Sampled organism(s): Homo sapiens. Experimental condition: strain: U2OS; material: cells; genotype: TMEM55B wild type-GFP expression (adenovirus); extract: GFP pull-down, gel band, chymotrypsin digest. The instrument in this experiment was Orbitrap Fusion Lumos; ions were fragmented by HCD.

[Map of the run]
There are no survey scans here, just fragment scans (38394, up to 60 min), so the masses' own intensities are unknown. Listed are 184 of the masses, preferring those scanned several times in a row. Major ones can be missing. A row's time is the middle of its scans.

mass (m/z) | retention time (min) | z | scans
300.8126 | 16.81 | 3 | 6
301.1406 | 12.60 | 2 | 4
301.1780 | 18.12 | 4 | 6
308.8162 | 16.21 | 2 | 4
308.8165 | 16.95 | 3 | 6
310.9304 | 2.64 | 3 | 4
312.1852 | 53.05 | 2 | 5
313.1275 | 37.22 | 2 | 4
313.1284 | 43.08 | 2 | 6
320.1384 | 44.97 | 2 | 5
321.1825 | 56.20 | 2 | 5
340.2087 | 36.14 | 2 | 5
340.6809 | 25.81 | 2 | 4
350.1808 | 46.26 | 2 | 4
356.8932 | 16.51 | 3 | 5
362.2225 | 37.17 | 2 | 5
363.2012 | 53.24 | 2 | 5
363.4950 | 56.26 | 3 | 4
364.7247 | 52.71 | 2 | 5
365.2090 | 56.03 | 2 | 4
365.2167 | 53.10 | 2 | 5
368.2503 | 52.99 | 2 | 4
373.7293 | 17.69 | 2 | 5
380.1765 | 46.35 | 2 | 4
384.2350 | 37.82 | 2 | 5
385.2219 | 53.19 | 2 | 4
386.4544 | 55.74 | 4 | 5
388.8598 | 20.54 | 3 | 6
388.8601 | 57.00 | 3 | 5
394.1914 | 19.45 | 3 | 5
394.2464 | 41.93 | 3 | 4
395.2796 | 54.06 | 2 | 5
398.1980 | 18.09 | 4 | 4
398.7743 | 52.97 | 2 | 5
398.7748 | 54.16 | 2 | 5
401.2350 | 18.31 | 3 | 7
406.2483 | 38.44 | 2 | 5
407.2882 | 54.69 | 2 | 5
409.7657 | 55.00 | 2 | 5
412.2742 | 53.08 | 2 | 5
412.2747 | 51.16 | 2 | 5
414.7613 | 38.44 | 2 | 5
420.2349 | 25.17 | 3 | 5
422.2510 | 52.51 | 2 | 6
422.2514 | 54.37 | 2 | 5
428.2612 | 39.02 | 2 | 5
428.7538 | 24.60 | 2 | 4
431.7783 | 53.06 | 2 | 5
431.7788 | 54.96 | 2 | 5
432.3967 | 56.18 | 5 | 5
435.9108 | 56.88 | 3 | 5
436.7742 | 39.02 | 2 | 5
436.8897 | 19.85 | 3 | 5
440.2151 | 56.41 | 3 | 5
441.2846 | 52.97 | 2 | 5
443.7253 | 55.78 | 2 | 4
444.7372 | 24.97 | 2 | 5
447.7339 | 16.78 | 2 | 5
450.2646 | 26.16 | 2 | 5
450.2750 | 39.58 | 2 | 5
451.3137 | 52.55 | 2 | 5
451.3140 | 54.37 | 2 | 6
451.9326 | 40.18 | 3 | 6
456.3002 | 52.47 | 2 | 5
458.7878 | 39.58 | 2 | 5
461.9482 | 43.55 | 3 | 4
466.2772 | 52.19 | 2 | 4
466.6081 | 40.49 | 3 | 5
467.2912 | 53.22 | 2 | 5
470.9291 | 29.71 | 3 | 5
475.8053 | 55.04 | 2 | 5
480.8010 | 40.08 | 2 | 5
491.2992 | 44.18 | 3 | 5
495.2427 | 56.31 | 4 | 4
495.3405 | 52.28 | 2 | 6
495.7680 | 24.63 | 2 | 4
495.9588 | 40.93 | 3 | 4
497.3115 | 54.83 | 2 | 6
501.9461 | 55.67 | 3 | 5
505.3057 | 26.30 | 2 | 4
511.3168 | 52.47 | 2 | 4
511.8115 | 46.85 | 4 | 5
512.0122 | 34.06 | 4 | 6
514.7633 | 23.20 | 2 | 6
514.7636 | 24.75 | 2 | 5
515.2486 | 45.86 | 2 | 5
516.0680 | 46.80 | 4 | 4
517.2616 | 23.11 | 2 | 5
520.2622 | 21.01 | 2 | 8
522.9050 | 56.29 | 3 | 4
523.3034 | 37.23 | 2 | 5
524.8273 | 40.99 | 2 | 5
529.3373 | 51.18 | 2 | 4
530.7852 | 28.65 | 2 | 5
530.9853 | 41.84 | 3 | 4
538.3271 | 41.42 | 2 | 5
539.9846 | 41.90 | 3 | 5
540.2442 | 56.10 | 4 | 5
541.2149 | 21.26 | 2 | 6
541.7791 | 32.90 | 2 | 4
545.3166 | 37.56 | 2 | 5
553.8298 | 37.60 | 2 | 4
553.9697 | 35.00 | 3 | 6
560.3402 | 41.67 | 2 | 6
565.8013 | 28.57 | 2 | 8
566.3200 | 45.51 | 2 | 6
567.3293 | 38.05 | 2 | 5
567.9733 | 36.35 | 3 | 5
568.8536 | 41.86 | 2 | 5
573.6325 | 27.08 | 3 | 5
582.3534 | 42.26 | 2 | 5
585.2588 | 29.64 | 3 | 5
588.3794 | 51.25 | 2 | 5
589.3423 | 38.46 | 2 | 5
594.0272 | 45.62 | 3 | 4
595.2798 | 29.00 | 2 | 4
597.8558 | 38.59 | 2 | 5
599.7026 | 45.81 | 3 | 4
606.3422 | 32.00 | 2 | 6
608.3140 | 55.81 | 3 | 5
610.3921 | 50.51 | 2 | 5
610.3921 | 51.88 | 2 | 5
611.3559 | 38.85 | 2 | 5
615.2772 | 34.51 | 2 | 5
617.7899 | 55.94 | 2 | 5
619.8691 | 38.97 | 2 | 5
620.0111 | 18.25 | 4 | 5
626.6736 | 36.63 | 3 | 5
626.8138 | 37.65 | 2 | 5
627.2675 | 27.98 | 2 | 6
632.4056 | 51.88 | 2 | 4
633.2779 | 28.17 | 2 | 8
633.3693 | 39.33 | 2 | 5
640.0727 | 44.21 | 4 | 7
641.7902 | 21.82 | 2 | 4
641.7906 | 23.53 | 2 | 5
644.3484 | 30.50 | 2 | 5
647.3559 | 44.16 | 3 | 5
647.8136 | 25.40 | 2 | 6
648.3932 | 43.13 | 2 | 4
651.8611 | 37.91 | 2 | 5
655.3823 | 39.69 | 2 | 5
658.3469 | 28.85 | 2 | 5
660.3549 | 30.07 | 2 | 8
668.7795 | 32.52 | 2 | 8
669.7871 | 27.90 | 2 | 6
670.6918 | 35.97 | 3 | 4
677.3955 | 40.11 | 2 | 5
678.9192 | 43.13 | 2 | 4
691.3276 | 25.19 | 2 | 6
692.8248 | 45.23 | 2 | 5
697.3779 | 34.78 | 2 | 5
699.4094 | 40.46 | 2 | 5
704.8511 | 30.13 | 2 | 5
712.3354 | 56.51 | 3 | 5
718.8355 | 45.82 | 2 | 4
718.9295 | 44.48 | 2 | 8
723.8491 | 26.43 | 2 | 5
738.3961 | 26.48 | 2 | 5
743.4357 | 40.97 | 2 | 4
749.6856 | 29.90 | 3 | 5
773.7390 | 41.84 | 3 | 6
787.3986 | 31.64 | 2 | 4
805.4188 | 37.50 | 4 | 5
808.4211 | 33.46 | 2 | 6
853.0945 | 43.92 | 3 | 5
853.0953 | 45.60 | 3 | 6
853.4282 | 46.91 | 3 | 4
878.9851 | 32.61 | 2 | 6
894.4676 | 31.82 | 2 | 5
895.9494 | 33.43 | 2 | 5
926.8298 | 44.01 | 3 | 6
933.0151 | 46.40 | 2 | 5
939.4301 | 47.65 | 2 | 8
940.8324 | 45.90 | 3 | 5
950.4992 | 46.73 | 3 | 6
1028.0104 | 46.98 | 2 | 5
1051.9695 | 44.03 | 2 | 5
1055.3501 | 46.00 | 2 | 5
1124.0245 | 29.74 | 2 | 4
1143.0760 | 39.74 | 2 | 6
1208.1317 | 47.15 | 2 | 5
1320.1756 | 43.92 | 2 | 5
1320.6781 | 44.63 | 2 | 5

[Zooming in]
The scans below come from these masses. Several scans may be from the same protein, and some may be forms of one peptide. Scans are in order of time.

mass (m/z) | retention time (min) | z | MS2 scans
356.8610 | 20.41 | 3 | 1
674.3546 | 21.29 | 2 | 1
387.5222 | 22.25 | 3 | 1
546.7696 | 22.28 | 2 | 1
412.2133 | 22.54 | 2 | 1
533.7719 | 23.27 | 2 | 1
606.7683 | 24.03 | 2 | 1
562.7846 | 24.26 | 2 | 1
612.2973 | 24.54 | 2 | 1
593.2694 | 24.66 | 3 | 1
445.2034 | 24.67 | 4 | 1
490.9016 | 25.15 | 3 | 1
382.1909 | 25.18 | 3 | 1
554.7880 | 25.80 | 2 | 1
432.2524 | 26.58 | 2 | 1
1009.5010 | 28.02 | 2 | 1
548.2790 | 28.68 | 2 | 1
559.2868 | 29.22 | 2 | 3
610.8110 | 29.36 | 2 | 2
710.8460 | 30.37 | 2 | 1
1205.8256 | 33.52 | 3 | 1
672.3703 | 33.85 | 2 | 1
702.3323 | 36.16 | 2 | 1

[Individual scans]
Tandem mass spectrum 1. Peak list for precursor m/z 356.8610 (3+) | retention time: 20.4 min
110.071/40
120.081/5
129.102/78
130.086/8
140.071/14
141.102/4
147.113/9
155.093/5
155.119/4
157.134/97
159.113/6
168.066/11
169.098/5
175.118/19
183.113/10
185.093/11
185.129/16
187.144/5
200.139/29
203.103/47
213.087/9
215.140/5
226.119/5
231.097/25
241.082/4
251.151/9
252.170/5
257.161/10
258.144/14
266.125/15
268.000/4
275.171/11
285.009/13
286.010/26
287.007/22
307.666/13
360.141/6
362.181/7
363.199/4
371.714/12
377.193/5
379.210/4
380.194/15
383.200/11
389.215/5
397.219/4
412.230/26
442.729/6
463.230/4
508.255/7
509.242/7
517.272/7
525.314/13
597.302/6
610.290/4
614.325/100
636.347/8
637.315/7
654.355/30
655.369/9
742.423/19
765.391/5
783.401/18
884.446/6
Matched peaks: 147.113 y1 +K; 275.171 y2 +Q; 412.230 y3 +H; 525.314 y4 +L; 654.355 y5 +E; 783.401 y6 +E; 884.446 y7 +T; 442.729 y7^2; 185.129 b2 +AL; 129.102 y1-H2O; 130.086 y1-NH3; 257.161 y2-H2O; 258.144 y2-NH3; 636.347 y5-H2O; 765.391 y6-H2O; 383.200 y6-H2O^2; 157.134 a2; 360.141 int. TEE; 362.181 int. ELH-H2O; 379.210 int. LHQ; 380.194 int. ELH; 508.255 int. ELHQ; 110.071 immonium H
Assignment: ALTEELHQK
Confidence in the match: high
Protein: E3 ubiquitin-protein ligase RNF213 (RNF213, Q63HN8)

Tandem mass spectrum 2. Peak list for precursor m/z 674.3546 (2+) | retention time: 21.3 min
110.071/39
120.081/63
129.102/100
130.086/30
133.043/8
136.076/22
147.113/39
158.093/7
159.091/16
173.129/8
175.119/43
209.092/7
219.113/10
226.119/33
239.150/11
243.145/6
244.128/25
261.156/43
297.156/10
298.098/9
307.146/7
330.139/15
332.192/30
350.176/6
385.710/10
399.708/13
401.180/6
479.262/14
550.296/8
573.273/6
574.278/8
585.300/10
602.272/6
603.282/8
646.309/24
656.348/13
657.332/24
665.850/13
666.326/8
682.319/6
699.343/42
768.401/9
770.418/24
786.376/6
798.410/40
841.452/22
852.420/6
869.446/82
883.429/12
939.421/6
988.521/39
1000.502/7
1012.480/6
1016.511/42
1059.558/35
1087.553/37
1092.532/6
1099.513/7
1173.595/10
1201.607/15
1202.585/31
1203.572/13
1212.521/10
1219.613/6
Matched peaks: 147.113 y1 +K; 261.156 y2 +N; 332.192 y3 +A; 479.262 y4 +F; 550.296 y5 +A; 1092.532 y10; 585.300 b5; 699.343 b6 +N; 350.176 b6^2; 798.410 b7 +V; 399.708 b7^2; 869.446 b8 +A; 1016.511 b9 +F; 1087.553 b10 +A; 1201.607 b11 +N; 129.102 y1-H2O; 130.086 y1-NH3; 243.145 y2-H2O; 244.128 y2-NH3; 239.150 b2-NH3; 682.319 b6-NH3; 852.420 b8-NH3; 770.418 a7; 841.452 a8; 988.521 a9; 1059.558 a10; 1173.595 a11; 219.113 int. AF; 120.081 immonium F
Assignment: VREAENVAFANK
Confidence in the match: high
Protein: E3 ubiquitin-protein ligase RNF213 (RNF213, Q63HN8)

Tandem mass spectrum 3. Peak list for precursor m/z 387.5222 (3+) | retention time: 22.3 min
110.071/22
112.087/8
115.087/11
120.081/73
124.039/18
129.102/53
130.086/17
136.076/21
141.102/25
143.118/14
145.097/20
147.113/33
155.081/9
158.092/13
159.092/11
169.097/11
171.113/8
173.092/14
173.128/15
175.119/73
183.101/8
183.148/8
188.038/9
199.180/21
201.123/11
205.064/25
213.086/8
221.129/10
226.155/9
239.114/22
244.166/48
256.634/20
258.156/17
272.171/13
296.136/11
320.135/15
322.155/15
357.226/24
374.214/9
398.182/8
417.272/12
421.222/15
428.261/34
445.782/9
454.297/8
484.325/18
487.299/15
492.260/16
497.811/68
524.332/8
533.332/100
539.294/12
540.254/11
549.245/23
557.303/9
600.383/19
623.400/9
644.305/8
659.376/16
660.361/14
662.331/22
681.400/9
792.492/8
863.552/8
Matched peaks: 175.119 y1 +R; 322.155 y2 +M(+15.99); 421.222 y3 +V; 492.260 y4 +A; 239.114 b2 +TH; 296.136 b3 +G; 540.254 b5 +PF; 158.092 y1-NH3; 258.156 y2-CH4SO; 357.226 y3-CH4SO; 428.261 y4-CH4SO; 557.303 y5-CH4SO; 110.071 immonium H; 112.087 immonium R-NH3; 120.081 immonium F
Assignment: THGPFEAVM(+15.99)R
Confidence in the match: high
Protein: E3 ubiquitin-protein ligase RNF213 (RNF213, Q63HN8)

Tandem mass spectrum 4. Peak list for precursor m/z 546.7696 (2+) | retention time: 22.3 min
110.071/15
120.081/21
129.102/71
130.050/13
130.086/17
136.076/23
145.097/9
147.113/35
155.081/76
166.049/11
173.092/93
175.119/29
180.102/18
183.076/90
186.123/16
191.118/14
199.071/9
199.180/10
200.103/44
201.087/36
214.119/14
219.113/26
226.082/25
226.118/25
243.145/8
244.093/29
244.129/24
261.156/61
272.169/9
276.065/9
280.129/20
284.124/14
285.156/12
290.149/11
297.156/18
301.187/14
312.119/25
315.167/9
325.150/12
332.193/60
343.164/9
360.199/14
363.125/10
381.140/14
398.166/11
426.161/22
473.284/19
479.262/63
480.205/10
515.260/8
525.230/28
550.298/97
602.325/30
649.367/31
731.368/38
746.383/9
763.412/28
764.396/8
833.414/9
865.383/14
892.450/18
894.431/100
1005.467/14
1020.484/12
Compared with scan 2, this peptide measures about 255.17 Da lighter. The peaks in common include that scan's y1, y2, y3, y4 and y5.
Matched peaks: 147.113 y1 +K; 261.156 y2 +N; 332.193 y3 +A; 479.262 y4 +F; 550.298 y5 +A; 649.367 y6 +V; 763.412 y7 +N; 892.450 y8 +E; 201.087 b2 +EA; 129.102 y1-H2O; 130.086 y1-NH3; 243.145 y2-H2O; 244.129 y2-NH3; 315.167 y3-NH3; 746.383 y7-NH3; 183.076 b2-H2O; 312.119 b3-H2O; 426.161 b4-H2O; 525.230 b5-H2O; 173.092 a2; 186.123 int. NV-CO; 191.118 int. AF-CO; 214.119 int. NV; 219.113 int. AF; 226.082 int. EN-H2O; 244.093 int. EN; 285.156 int. NVA; 290.149 int. AFA; 120.081 immonium F
Assignment: EAENVAFANK
Confidence in the match: high
Protein: E3 ubiquitin-protein ligase RNF213 (RNF213, Q63HN8)
Likely also present: AQYEEIANR (2+, m/z 547.27): 175.119 y1; 200.103 b2; 360.199 y3; 473.284 y4; 602.325 y5; 731.368 y6; 894.431 y7

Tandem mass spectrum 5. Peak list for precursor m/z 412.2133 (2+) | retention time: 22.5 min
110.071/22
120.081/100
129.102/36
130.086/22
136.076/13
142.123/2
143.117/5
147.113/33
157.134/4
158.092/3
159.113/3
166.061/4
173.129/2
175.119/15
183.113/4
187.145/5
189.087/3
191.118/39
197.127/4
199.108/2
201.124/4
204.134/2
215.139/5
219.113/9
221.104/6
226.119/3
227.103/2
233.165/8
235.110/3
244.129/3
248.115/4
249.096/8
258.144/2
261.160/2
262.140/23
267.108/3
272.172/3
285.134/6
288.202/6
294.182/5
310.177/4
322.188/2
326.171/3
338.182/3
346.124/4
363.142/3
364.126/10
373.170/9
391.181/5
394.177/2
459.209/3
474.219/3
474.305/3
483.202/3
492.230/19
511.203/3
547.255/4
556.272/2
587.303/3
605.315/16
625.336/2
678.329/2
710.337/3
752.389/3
Matched peaks: 147.113 y1 +K; 262.140 y2 +D; 391.181 y3 +E; 492.230 y4 +T; 605.315 y5 +I; 752.389 y6 +F; 219.113 b2 +AF; 129.102 y1-H2O; 130.086 y1-NH3; 244.129 y2-H2O; 373.170 y3-H2O; 474.219 y4-H2O; 587.303 y5-H2O; 191.118 a2; 187.145 int. IT-CO; 197.127 int. IT-H2O; 215.139 int. IT; 233.165 int. FI-CO; 261.160 int. FI; 346.124 int. TED; 459.209 int. ITED; 120.081 immonium F
Assignment: AFITEDK
Confidence in the match: high
Protein: E3 ubiquitin-protein ligase RNF213 (RNF213, Q63HN8)

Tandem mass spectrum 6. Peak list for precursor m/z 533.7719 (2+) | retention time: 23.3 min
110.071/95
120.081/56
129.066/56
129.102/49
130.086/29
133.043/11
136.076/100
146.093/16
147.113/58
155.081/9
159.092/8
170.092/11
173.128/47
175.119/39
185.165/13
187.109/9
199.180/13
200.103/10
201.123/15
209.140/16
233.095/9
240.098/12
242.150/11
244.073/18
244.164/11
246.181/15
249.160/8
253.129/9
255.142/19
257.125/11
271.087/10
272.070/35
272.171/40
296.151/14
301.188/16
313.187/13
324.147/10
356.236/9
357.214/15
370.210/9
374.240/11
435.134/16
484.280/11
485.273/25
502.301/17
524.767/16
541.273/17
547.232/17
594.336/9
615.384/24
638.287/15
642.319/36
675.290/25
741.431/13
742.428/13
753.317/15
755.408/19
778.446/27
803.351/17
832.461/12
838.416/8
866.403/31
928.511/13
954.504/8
Matched peaks: 147.113 y1 +K; 246.181 y2 +V; 374.240 y3 +Q; 502.301 y4 +Q; 615.384 y5 +L; 778.446 y6 +Y; 129.102 y1-H2O; 130.086 y1-NH3; 357.214 y3-NH3; 485.273 y4-NH3; 271.087 b2-H2O; 272.070 b2-NH3; 435.134 b3-NH3; 547.232 b4-H2O; 675.290 b5-H2O; 803.351 b6-H2O; 524.767 precursor-H2O^2; 370.210 int. LQQ; 133.043 immonium C(cam); 136.076 immonium Y
Assignment: QC(+57.02)YLQQVK
Confidence in the match: high
Protein: E3 ubiquitin-protein ligase RNF213 (RNF213, Q63HN8)

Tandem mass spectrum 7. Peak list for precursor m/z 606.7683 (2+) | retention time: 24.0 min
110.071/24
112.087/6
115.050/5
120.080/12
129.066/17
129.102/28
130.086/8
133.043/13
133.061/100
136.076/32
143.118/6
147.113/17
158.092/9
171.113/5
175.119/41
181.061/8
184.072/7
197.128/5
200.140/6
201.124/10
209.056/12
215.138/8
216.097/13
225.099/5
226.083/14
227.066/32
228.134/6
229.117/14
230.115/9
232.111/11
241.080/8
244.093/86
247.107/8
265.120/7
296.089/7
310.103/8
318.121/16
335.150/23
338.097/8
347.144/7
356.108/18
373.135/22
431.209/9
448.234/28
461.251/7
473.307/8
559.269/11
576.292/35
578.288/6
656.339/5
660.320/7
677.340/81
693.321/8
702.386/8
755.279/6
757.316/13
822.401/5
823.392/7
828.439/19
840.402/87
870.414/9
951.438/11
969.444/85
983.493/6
Matched peaks: 175.119 y1 +R; 335.150 y2 +C(+57.02); 448.234 y3 +L; 576.292 y4 +Q; 677.340 y5 +T; 840.402 y6 +Y; 969.444 y7 +E; 244.093 b2 +DQ; 373.135 b3 +E; 158.092 y1-NH3; 318.121 y2-NH3; 431.209 y3-NH3; 559.269 y4-NH3; 660.320 y5-NH3; 951.438 y7-H2O; 226.083 b2-H2O; 227.066 b2-NH3; 356.108 b3-NH3; 216.097 a2; 230.115 int. TQ; 247.107 int. YT-H2O; 265.120 int. YT; 112.087 immonium R-NH3; 133.043 immonium C(cam); 136.076 immonium Y
Assignment: DQEYTQLC(+57.02)R
Confidence in the match: high
Protein: E3 ubiquitin-protein ligase RNF213 (RNF213, Q63HN8)

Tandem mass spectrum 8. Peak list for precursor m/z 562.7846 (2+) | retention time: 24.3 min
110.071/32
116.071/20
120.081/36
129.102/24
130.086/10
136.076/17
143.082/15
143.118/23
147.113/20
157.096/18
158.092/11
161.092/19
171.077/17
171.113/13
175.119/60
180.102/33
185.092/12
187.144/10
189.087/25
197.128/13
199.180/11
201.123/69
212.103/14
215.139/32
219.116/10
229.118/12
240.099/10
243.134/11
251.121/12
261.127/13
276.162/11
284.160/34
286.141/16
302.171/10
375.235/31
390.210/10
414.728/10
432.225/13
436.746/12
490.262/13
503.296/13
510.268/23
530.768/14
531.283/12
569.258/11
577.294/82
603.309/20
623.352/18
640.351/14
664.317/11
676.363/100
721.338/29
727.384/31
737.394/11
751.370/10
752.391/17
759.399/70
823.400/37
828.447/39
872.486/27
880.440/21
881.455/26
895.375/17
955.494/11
Matched peaks: 175.119 y1 +R; 375.235 y3 +VT; 490.262 y4 +D; 577.294 y5 +S; 676.363 y6 +V; 823.400 y7 +M(+15.99); 189.087 b2 +ST; 302.171 b3 +L; 158.092 y1-NH3; 759.399 y7-CH4SO; 872.486 y8-CH4SO; 510.268 y9-H2O^2; 171.077 b2-H2O; 284.160 b3-H2O; 161.092 a2
Assignment: STLM(+15.99)VSDVTR
Confidence in the match: high
Protein: E3 ubiquitin-protein ligase RNF213 (RNF213, Q63HN8)

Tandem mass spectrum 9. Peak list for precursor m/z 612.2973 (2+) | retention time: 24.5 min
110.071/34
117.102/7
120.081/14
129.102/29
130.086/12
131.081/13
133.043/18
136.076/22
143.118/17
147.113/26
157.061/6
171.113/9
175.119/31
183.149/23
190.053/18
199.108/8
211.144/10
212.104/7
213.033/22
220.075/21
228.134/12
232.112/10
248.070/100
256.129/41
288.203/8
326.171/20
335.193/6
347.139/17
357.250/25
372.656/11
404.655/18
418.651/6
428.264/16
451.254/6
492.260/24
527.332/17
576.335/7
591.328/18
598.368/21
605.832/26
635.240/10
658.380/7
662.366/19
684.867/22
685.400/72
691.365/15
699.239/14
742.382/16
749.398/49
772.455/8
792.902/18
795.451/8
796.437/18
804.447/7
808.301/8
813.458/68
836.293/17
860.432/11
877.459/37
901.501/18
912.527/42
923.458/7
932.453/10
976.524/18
Matched peaks: 175.119 y1 +R; 288.203 y2 +L; 492.260 y4 +GM(+15.99); 591.328 y5 +V; 662.366 y6 +A; 749.398 y7 +S; 877.459 y8 +Q; 976.524 y9 +V; 248.070 b2 +SC(+57.02); 347.139 b3 +V; 428.264 y4-CH4SO; 527.332 y5-CH4SO; 598.368 y6-CH4SO; 685.400 y7-CH4SO; 813.458 y8-CH4SO; 860.432 y8-NH3; 912.527 y9-CH4SO; 220.075 a2; 228.134 int. AVG; 133.043 immonium C(cam)
Assignment: SC(+57.02)VQSAVGM(+15.99)LR
Confidence in the match: high
Protein: E3 ubiquitin-protein ligase RNF213 (RNF213, Q63HN8)

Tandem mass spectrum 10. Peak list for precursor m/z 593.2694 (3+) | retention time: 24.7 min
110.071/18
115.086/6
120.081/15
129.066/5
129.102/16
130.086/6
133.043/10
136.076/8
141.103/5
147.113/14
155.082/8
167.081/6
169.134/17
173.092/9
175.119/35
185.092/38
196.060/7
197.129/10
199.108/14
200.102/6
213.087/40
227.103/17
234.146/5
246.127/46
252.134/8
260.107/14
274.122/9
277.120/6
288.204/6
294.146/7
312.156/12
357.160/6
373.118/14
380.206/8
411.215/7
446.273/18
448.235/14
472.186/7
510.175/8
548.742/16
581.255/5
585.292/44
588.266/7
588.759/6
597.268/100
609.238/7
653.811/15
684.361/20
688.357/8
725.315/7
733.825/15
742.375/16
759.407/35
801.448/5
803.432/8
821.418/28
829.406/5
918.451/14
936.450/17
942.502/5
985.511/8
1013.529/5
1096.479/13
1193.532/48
Matched peaks: 175.119 y1 +R; 288.204 y2 +L; 448.235 y3 +C(+57.02); 585.292 y4 +H; 684.361 y5 +V; 821.418 y6 +H; 411.215 y6^2; 936.450 y7 +D; 1096.479 y8 +C(+57.02); 548.742 y8^2; 1193.532 y9 +P; 653.811 y10^2 +L; 733.825 y11^2 +C(+57.02); 213.087 b2 +DP; 312.156 b3 +V; 472.186 b4 +C(+57.02); 588.266 y9-H2O^2; 588.759 y9-NH3^2; 725.315 y11-NH3^2; 294.146 b3-H2O; 185.092 a2; 169.134 int. PV-CO; 197.129 int. PV; 246.127 int. C(+57.02)L-CO; 260.107 int. VC(+57.02); 274.122 int. C(+57.02)L; 357.160 int. PVC(+57.02); 373.118 int. PC(+57.02)D; 510.175 int. PC(+57.02)DH; 110.071 immonium H; 133.043 immonium C(cam)
Assignment: DPVC(+57.02)LPC(+57.02)DHVHC(+57.02)LR
Confidence in the match: high
Protein: E3 ubiquitin-protein ligase RNF213 (RNF213, Q63HN8)

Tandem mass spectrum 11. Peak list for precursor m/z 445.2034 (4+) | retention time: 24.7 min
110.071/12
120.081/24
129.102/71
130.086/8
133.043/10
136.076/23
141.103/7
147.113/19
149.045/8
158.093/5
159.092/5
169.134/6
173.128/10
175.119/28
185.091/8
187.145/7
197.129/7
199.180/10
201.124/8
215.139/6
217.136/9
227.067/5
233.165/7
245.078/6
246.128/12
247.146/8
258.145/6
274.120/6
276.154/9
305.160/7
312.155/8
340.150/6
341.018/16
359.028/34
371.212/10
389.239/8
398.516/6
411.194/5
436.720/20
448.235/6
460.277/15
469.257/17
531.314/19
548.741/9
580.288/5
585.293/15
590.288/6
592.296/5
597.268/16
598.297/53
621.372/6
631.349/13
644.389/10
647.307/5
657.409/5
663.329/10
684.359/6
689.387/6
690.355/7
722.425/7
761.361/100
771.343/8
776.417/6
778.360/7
The same neutral mass as scan 10, at another charge and at about the same time. Recurring here: scan 10's b3, y1, y3, y4, y5 and y8^2.
Matched peaks: 175.119 y1 +R; 448.235 y3 +C(+57.02)L; 585.293 y4 +H; 684.359 y5 +V; 548.741 y8^2 +C(+57.02)DH; 398.516 y9^3 +P; 312.155 b3 +DPV; 158.093 y1-NH3; 185.091 a2; 110.071 immonium H; 133.043 immonium C(cam)
Assignment: DPVC(+57.02)LPC(+57.02)DHVHC(+57.02)LR
Confidence in the match: fairly high
Protein: E3 ubiquitin-protein ligase RNF213 (RNF213, Q63HN8)

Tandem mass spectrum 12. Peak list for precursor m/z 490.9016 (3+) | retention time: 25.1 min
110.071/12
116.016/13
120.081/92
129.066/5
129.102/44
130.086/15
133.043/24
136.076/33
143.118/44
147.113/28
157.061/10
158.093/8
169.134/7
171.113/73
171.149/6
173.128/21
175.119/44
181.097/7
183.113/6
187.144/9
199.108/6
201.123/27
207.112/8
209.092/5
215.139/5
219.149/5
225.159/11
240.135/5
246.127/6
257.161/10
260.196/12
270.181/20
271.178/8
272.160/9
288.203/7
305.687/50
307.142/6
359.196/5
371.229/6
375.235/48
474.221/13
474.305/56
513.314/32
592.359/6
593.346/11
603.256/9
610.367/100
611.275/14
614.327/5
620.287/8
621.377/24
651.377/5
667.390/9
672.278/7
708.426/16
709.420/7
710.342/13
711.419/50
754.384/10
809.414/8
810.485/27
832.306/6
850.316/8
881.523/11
Matched peaks: 175.119 y1 +R; 288.203 y2 +L; 375.235 y3 +S; 474.305 y4 +V; 621.377 y5 +F; 359.196 b3 +KTE; 474.221 b4 +D; 603.256 b5 +E; 850.316 b7 +C(+57.02)S; 158.093 y1-NH3; 271.178 y2-NH3; 832.306 b7-H2O; 120.081 immonium F; 133.043 immonium C(cam)
Assignment: KTEDEC(+57.02)SFVSLR
Confidence in the match: high
Protein: E3 ubiquitin-protein ligase RNF213 (RNF213, Q63HN8)
Likely also present: GIVVYTGDR (2+, m/z 490.26): 171.113 b2; 270.181 b3; 611.275 y5; 710.342 y6; 809.414 y7

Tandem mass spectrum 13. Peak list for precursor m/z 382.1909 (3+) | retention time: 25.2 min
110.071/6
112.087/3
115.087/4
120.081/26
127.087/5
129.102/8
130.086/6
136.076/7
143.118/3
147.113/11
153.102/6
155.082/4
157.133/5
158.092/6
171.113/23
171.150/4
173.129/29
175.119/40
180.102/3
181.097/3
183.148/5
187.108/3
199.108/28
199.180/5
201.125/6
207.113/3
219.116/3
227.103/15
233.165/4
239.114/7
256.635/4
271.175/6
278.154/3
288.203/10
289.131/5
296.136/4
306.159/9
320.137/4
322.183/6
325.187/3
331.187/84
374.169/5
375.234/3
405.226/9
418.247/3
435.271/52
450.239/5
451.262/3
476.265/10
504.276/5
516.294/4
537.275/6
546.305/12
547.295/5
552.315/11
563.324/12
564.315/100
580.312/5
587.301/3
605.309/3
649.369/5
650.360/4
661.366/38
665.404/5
Compared with scan 3, the neutral mass is about 15.99 Da lighter. Shared peaks include scan 3's b2, b3 and y1. Moved by the same mass: scan 3's y2 to 306.159, y3 to 405.226, y4 to 476.265.
Matched peaks: 175.119 y1 +R; 306.159 y2 +M; 405.226 y3 +V; 476.265 y4 +A; 605.309 y5 +E; 239.114 b2 +TH; 296.136 b3 +G; 158.092 y1-NH3; 289.131 y2-NH3; 587.301 y5-H2O; 110.071 immonium H; 112.087 immonium R-NH3; 120.081 immonium F
Assignment: THGPFEAVMR
Confidence in the match: high
Protein: E3 ubiquitin-protein ligase RNF213 (RNF213, Q63HN8)

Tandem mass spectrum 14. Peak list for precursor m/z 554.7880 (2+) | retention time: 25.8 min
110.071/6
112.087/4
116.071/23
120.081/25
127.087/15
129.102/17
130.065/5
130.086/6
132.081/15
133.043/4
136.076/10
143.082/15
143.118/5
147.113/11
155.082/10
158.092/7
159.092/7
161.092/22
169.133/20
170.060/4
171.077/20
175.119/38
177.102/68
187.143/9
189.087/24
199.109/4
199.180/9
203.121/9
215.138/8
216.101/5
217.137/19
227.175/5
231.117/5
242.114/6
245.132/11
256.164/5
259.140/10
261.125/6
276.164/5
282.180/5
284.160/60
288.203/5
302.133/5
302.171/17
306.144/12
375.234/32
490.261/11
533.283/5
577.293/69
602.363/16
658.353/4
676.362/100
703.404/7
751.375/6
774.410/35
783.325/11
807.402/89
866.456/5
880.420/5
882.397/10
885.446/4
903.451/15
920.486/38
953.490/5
Relative to scan 8, this peptide measures about 15.99 Da lighter. The peaks in common include that scan's b2, b3, y1, y3, y4, y5 and y6. Shifted by that mass: scan 8's y7 to 807.402.
Matched peaks: 175.119 y1 +R; 276.164 y2 +T; 375.234 y3 +V; 490.261 y4 +D; 577.293 y5 +S; 676.362 y6 +V; 807.402 y7 +M; 920.486 y8 +L; 189.087 b2 +ST; 302.171 b3 +L; 158.092 y1-NH3; 259.140 y2-NH3; 658.353 y6-H2O; 171.077 b2-H2O; 284.160 b3-H2O; 161.092 a2; 187.143 int. TL-CO; 203.121 int. MV-CO; 215.138 int. TL; 217.137 int. LM-CO; 231.117 int. MV; 245.132 int. LM; 302.133 int. VSD; 112.087 immonium R-NH3
Assignment: STLMVSDVTR
Confidence in the match: high
Protein: E3 ubiquitin-protein ligase RNF213 (RNF213, Q63HN8)

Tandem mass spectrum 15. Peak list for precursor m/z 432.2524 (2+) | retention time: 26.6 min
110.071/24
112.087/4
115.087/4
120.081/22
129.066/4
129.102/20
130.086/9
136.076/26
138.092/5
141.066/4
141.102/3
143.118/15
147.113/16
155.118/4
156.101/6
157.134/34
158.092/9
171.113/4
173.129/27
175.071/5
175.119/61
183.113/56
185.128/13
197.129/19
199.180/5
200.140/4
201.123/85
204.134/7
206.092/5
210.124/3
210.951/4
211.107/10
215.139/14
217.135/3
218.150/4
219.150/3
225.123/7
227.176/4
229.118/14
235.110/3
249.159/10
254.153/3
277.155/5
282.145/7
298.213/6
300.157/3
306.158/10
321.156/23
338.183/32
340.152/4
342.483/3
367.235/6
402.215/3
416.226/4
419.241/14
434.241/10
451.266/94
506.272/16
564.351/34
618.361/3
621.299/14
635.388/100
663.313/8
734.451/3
Matched peaks: 175.119 y1 +R; 338.183 y2 +Y; 451.266 y3 +L; 564.351 y4 +I; 635.388 y5 +A; 734.451 y6 +V; 229.118 b2 +EV; 300.157 b3 +A; 158.092 y1-NH3; 321.156 y2-NH3; 434.241 y3-NH3; 618.361 y5-NH3; 211.107 b2-H2O; 282.145 b3-H2O; 201.123 a2; 143.118 int. VA-CO; 157.134 int. AI-CO; 171.113 int. VA; 185.128 int. AI; 199.180 int. IL-CO; 227.176 int. IL; 249.159 int. LY-CO; 277.155 int. LY; 298.213 int. AIL; 112.087 immonium R-NH3; 136.076 immonium Y
Assignment: EVAILYR
Confidence in the match: high
Protein: E3 ubiquitin-protein ligase RNF213 (RNF213, Q63HN8)

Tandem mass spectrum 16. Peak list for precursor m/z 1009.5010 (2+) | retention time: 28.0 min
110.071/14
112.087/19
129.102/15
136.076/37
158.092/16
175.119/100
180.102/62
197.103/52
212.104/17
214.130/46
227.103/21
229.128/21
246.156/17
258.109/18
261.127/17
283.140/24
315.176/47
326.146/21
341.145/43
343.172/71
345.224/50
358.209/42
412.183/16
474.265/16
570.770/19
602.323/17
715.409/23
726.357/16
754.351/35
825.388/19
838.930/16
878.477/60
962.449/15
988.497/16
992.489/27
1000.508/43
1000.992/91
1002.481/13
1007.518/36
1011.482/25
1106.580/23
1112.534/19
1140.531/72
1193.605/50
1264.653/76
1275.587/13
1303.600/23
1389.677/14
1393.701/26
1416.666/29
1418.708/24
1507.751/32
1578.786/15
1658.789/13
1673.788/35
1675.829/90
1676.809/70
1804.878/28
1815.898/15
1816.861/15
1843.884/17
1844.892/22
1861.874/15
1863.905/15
Matched peaks: 175.119 y1 +R; 246.156 y2 +A; 345.224 y3 +V; 474.265 y4 +E; 602.323 y5 +Q; 715.409 y6 +L; 878.477 y7 +Y; 1007.518 y8 +E; 1106.580 y9 +V; 1193.605 y10 +S; 1264.653 y11 +A; 1393.701 y12 +E; 1507.751 y13 +N; 1578.786 y14 +A; 1675.829 y15 +P; 1804.878 y16 +E; 214.130 b2 +GR; 343.172 b3 +E; 754.351 b7; 825.388 b8 +A; 1011.482 b10 +SV; 1140.531 b11 +E; 570.770 b11^2; 1303.600 b12 +Y; 1416.666 b13 +L; 1673.788 b15 +QE; 1843.884 b17 +VA; 158.092 y1-NH3; 229.128 y2-NH3; 1658.789 y15-NH3; 197.103 b2-NH3; 326.146 b3-NH3; 315.176 a3; 726.357 a7; 1112.534 a11; 1815.898 a17; 1000.508 precursor-H2O^2; 1000.992 precursor-NH3^2; 227.103 int. EP; 258.109 int. QE; 283.140 int. PAN; 412.183 int. EPAN; 112.087 immonium R-NH3; 136.076 immonium Y; 1844.892 b17 13C
Assignment: GREPANEASVEYLQEVAR
Confidence in the match: high
Protein: E3 ubiquitin-protein ligase RNF213 (RNF213, Q63HN8)

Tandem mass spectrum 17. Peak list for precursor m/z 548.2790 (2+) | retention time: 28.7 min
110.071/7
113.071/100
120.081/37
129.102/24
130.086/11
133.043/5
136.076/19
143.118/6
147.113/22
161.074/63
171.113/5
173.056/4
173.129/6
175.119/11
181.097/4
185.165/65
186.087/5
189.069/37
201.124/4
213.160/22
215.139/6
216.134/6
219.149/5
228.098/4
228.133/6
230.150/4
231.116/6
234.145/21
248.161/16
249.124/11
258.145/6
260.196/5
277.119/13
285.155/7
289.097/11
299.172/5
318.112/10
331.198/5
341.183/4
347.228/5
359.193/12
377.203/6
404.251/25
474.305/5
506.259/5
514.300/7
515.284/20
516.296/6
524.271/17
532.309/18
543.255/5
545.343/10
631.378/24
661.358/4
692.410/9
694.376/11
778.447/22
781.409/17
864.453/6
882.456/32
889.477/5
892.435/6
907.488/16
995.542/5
Matched peaks: 147.113 y1 +K; 234.145 y2 +S; 347.228 y3 +L; 404.251 y4 +G; 532.309 y5 +Q; 631.378 y6 +V; 778.447 y7 +F; 907.488 y8 +E; 189.069 b2 +GM; 318.112 b3 +E; 129.102 y1-H2O; 130.086 y1-NH3; 216.134 y2-H2O; 514.300 y5-H2O; 515.284 y5-NH3; 258.145 y5-NH3^2; 889.477 y8-H2O; 161.074 a2; 285.155 int. VQG; 299.172 int. QGL; 120.081 immonium F
Assignment: GMEFVQGLSK
Confidence in the match: high
Protein: E3 ubiquitin-protein ligase RNF213 (RNF213, Q63HN8)

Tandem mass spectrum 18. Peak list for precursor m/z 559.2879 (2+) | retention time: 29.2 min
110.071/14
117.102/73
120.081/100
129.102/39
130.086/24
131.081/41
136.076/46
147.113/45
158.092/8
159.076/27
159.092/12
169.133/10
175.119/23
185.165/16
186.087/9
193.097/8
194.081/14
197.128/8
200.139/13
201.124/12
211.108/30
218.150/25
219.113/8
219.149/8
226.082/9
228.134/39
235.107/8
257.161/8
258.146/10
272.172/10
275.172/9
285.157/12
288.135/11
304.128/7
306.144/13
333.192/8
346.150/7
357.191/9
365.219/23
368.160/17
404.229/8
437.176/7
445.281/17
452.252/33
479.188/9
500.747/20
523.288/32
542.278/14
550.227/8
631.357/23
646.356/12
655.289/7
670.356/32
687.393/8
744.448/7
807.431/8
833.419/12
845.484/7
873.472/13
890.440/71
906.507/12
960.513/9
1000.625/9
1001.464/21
Matched peaks: 147.113 y1 +K; 218.150 y2 +A; 365.219 y3 +F; 452.252 y4 +S; 523.288 y5 +A; 670.356 y6 +F; 833.419 y7 +Y; 890.440 y8 +G; 228.134 b2 +VQ; 285.157 b3 +G; 129.102 y1-H2O; 130.086 y1-NH3; 201.124 y2-NH3; 1001.464 y9-NH3; 500.747 y9-H2O^2; 211.108 b2-NH3; 200.139 a2; 257.161 a3; 131.081 int. AS-CO; 158.092 int. QG-CO; 159.076 int. AS; 186.087 int. QG; 219.113 int. FA; 235.107 int. SF; 288.135 int. FAS-H2O; 306.144 int. FAS; 368.160 int. GYF; 120.081 immonium F; 136.076 immonium Y
Assignment: VQGYFASFAK
Confidence in the match: high
Protein: E3 ubiquitin-protein ligase RNF213 (RNF213, Q63HN8)

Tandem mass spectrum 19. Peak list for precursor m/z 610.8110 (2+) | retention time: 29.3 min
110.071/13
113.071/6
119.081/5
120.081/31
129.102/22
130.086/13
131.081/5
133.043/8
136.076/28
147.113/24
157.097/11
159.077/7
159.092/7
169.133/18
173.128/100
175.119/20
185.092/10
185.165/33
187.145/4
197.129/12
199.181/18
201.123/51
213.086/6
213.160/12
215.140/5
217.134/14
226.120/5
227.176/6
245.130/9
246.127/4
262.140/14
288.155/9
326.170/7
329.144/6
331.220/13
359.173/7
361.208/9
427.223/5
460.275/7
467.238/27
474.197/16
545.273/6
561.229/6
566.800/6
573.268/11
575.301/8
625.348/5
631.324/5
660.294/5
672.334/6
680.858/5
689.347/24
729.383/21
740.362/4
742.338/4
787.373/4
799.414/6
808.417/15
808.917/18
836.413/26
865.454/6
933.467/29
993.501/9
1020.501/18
Matched peaks: 147.113 y1 +K; 262.140 y2 +D; 361.208 y3 +V; 460.275 y4 +V; 575.301 y5 +D; 689.347 y6 +N; 836.413 y7 +F; 933.467 y8 +P; 467.238 y8^2; 1020.501 y9 +S; 201.123 b2 +SL; 288.155 b3 +S; 129.102 y1-H2O; 130.086 y1-NH3; 173.128 a2; 157.097 int. SP-CO; 185.092 int. SP; 217.134 int. PF-CO; 245.130 int. PF; 329.144 int. NDV; 359.173 int. PFN; 474.197 int. PFND; 573.268 int. PFNDV; 672.334 int. PFNDVV; 120.081 immonium F
Assignment: SLSPFNDVVDK
Confidence in the match: high
Protein: E3 ubiquitin-protein ligase RNF213 (RNF213, Q63HN8)

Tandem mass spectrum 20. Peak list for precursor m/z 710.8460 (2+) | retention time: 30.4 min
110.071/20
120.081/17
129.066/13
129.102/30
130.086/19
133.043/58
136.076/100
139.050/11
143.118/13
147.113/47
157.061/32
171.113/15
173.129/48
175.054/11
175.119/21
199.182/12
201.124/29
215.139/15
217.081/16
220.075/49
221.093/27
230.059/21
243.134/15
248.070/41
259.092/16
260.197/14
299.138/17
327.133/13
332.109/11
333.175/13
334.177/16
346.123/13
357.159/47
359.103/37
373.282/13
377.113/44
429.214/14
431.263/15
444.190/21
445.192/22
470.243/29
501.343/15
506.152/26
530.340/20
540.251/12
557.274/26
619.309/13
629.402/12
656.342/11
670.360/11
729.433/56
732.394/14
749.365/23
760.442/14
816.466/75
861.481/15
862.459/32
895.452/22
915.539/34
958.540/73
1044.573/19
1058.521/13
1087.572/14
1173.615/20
Matched peaks: 147.113 y1 +K; 260.197 y2 +I; 373.282 y3 +L; 501.343 y4 +Q; 729.433 y6 +PM; 816.466 y7 +S; 915.539 y8 +V; 1044.573 y9 +E; 1173.615 y10 +E; 248.070 b2 +C(+57.02)S; 377.113 b3 +E; 506.152 b4 +E; 129.102 y1-H2O; 130.086 y1-NH3; 230.059 b2-H2O; 359.103 b3-H2O; 133.043 a1; 220.075 a2; 346.123 int. SEE; 357.159 int. PMQ; 444.190 int. SPMQ; 445.192 int. SEEV; 470.243 int. PMQL
Assignment: C(+57.02)SEEVSPMQLIK
Confidence in the match: high
Protein: E3 ubiquitin-protein ligase RNF213 (RNF213, Q63HN8)

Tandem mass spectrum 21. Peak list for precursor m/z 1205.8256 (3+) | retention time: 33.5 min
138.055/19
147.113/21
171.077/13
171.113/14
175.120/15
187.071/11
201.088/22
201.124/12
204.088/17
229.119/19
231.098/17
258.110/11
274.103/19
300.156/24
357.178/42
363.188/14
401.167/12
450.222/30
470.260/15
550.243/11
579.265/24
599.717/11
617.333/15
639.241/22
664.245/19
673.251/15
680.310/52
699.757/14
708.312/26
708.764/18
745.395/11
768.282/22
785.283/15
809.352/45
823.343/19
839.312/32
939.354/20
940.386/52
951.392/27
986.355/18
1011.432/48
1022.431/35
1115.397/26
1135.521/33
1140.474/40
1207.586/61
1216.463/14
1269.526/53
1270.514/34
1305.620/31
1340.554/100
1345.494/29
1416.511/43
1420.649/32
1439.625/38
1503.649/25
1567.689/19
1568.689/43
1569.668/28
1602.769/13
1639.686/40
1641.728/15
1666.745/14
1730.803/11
Matched peaks: 147.113 y1 +K; 363.188 y3 +SE; 450.222 y4 +S; 579.265 y5 +E; 680.310 y6 +T; 809.352 y7 +E; 940.386 y8 +M; 1011.432 y9 +A; 1140.474 y10 +E; 1269.526 y11 +E; 1340.554 y12 +A; 1439.625 y13 +V; 1568.689 y14 +E; 1639.686 y15 +A; 201.088 b2 +AE; 639.241 b6; 768.282 b7 +E; 839.312 b8 +A; 986.355 b9 +M(+15.99); 1115.397 b10 +E; 1216.463 b11 +T; 1345.494 b12 +E; 673.251 b12^2; 1416.511 b13 +A; 708.764 b13^2; 939.354 b18^2; 599.717 b11-H2O^2; 664.245 b12-H2O^2; 699.757 b13-H2O^2; 171.113 int. VA; 187.071 int. GE; 201.124 int. EV-CO; 229.119 int. EV; 231.098 int. ET; 274.103 int. SGE; 300.156 int. EVA; 357.178 int. GEVA; 401.167 int. AEEA
Assignment: AEDGHEEAM(+15.99)ETEASTSGEVAEVAEEAMETESSEK
Confidence in the match: high
Protein: E3 ubiquitin-protein ligase RNF213 (RNF213, Q63HN8)

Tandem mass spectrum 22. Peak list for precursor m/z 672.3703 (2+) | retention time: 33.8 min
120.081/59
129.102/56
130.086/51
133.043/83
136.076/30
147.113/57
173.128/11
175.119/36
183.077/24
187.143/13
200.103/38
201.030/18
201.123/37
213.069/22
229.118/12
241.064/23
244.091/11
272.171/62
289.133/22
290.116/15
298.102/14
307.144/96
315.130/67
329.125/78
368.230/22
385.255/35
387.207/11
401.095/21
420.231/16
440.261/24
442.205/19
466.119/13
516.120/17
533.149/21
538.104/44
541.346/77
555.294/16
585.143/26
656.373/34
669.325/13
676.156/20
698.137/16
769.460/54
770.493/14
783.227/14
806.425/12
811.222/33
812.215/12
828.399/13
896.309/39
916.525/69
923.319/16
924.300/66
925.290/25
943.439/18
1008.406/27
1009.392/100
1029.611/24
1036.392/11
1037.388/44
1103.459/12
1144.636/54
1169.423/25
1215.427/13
Matched peaks: 175.119 y1 +R; 385.255 y3 +PL; 541.346 y5 +GV; 656.373 y6 +D; 769.460 y7 +L; 916.525 y8 +F; 1029.611 y9 +L; 1144.636 y10 +D; 200.103 b2 +AQ; 315.130 b3 +D; 368.230 y3-NH3; 183.077 b2-NH3; 298.102 b3-NH3; 120.081 immonium F
Assignment: AQDLFLDGVPLR
Confidence in the match: high
Protein: E3 ubiquitin-protein ligase RNF213 (RNF213, Q63HN8)

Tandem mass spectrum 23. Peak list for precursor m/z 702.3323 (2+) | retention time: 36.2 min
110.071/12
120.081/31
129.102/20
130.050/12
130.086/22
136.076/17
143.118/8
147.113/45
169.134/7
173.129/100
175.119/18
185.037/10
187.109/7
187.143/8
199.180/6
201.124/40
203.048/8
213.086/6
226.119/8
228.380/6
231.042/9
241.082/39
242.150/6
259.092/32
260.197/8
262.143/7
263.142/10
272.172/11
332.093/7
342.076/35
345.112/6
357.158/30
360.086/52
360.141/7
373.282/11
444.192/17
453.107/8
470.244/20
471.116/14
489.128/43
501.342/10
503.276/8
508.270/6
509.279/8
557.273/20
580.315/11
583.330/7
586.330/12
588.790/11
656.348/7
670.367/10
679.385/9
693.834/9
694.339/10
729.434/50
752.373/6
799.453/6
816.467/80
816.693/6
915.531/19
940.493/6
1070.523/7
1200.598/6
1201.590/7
Relative to scan 20, the neutral mass is about 17.03 Da lighter. Recurring here: scan 20's y1, y2, y3, y4, y6, y7 and y8. Shifted by that mass: scan 20's b2 to 231.042, b3 to 360.086, b4 to 489.128.
Matched peaks: 147.113 y1 +K; 260.197 y2 +I; 373.282 y3 +L; 501.342 y4 +Q; 729.434 y6 +PM; 816.467 y7 +S; 915.531 y8 +V; 231.042 b2 +C(+39.99)S; 360.086 b3 +E; 489.128 b4 +E; 129.102 y1-H2O; 130.086 y1-NH3; 342.076 b3-H2O; 471.116 b4-H2O; 203.048 a2; 332.093 a3; 357.158 int. PMQ; 444.192 int. SPMQ; 470.244 int. PMQL; 583.330 int. PMQLI
Assignment: C(+39.99)SEEVSPMQLIK
Confidence in the match: medium
Protein: E3 ubiquitin-protein ligase RNF213 (RNF213, Q63HN8), if the peptide is right

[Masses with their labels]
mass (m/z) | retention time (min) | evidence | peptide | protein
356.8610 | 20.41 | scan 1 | ALTEELHQK | RNF213
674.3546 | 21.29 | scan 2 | VREAENVAFANK | RNF213
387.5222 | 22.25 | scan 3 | THGPFEAVM(+15.99)R | RNF213
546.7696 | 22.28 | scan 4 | EAENVAFANK | RNF213
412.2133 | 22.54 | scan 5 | AFITEDK | RNF213
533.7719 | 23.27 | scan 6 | QC(+57.02)YLQQVK | RNF213
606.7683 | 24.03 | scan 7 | DQEYTQLC(+57.02)R | RNF213
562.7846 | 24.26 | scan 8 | STLM(+15.99)VSDVTR | RNF213
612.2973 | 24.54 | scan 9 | SC(+57.02)VQSAVGM(+15.99)LR | RNF213
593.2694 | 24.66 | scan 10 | DPVC(+57.02)LPC(+57.02)DHVHC(+57.02)LR | RNF213
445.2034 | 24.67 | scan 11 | DPVC(+57.02)LPC(+57.02)DHVHC(+57.02)LR | RNF213
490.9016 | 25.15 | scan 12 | KTEDEC(+57.02)SFVSLR | RNF213
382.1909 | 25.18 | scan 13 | THGPFEAVMR | RNF213
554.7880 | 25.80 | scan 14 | STLMVSDVTR | RNF213
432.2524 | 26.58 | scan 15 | EVAILYR | RNF213
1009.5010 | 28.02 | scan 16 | GREPANEASVEYLQEVAR | RNF213
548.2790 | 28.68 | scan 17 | GMEFVQGLSK | RNF213
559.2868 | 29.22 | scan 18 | VQGYFASFAK | RNF213
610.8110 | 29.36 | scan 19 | SLSPFNDVVDK | RNF213
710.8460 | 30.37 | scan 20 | C(+57.02)SEEVSPMQLIK | RNF213
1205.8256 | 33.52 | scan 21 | AEDGHEEAM(+15.99)ETEASTSGEVAEVAEEAMETESSEK | RNF213
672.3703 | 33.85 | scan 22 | AQDLFLDGVPLR | RNF213
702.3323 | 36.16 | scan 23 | C(+39.99)SEEVSPMQLIK (uncertain) | RNF213, if the peptide is right

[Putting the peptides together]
- Scans 1, 2, 3, 4, 5, 6, 7, 8, 9, 10, 11, 12, 13, 14, 15, 16, 17, 18, 19, 20, 21 and 22: 19 peptides of E3 ubiquitin-protein ligase RNF213 (RNF213, Q63HN8). These scans cover residues 2464-2475, 2628-2639, 2728-2739, 2928-2937, 3008-3019, 3077-3085, 3241-3249, 3448-3457, 3481-3514, 3538-3548, 3967-3976, 4006-4019, 4116-4126, 4161-4167, 4214-4231, 4257-4264, 4288-4297 and 4378-4384 of its 5207 residues. Scan 23 may belong here too.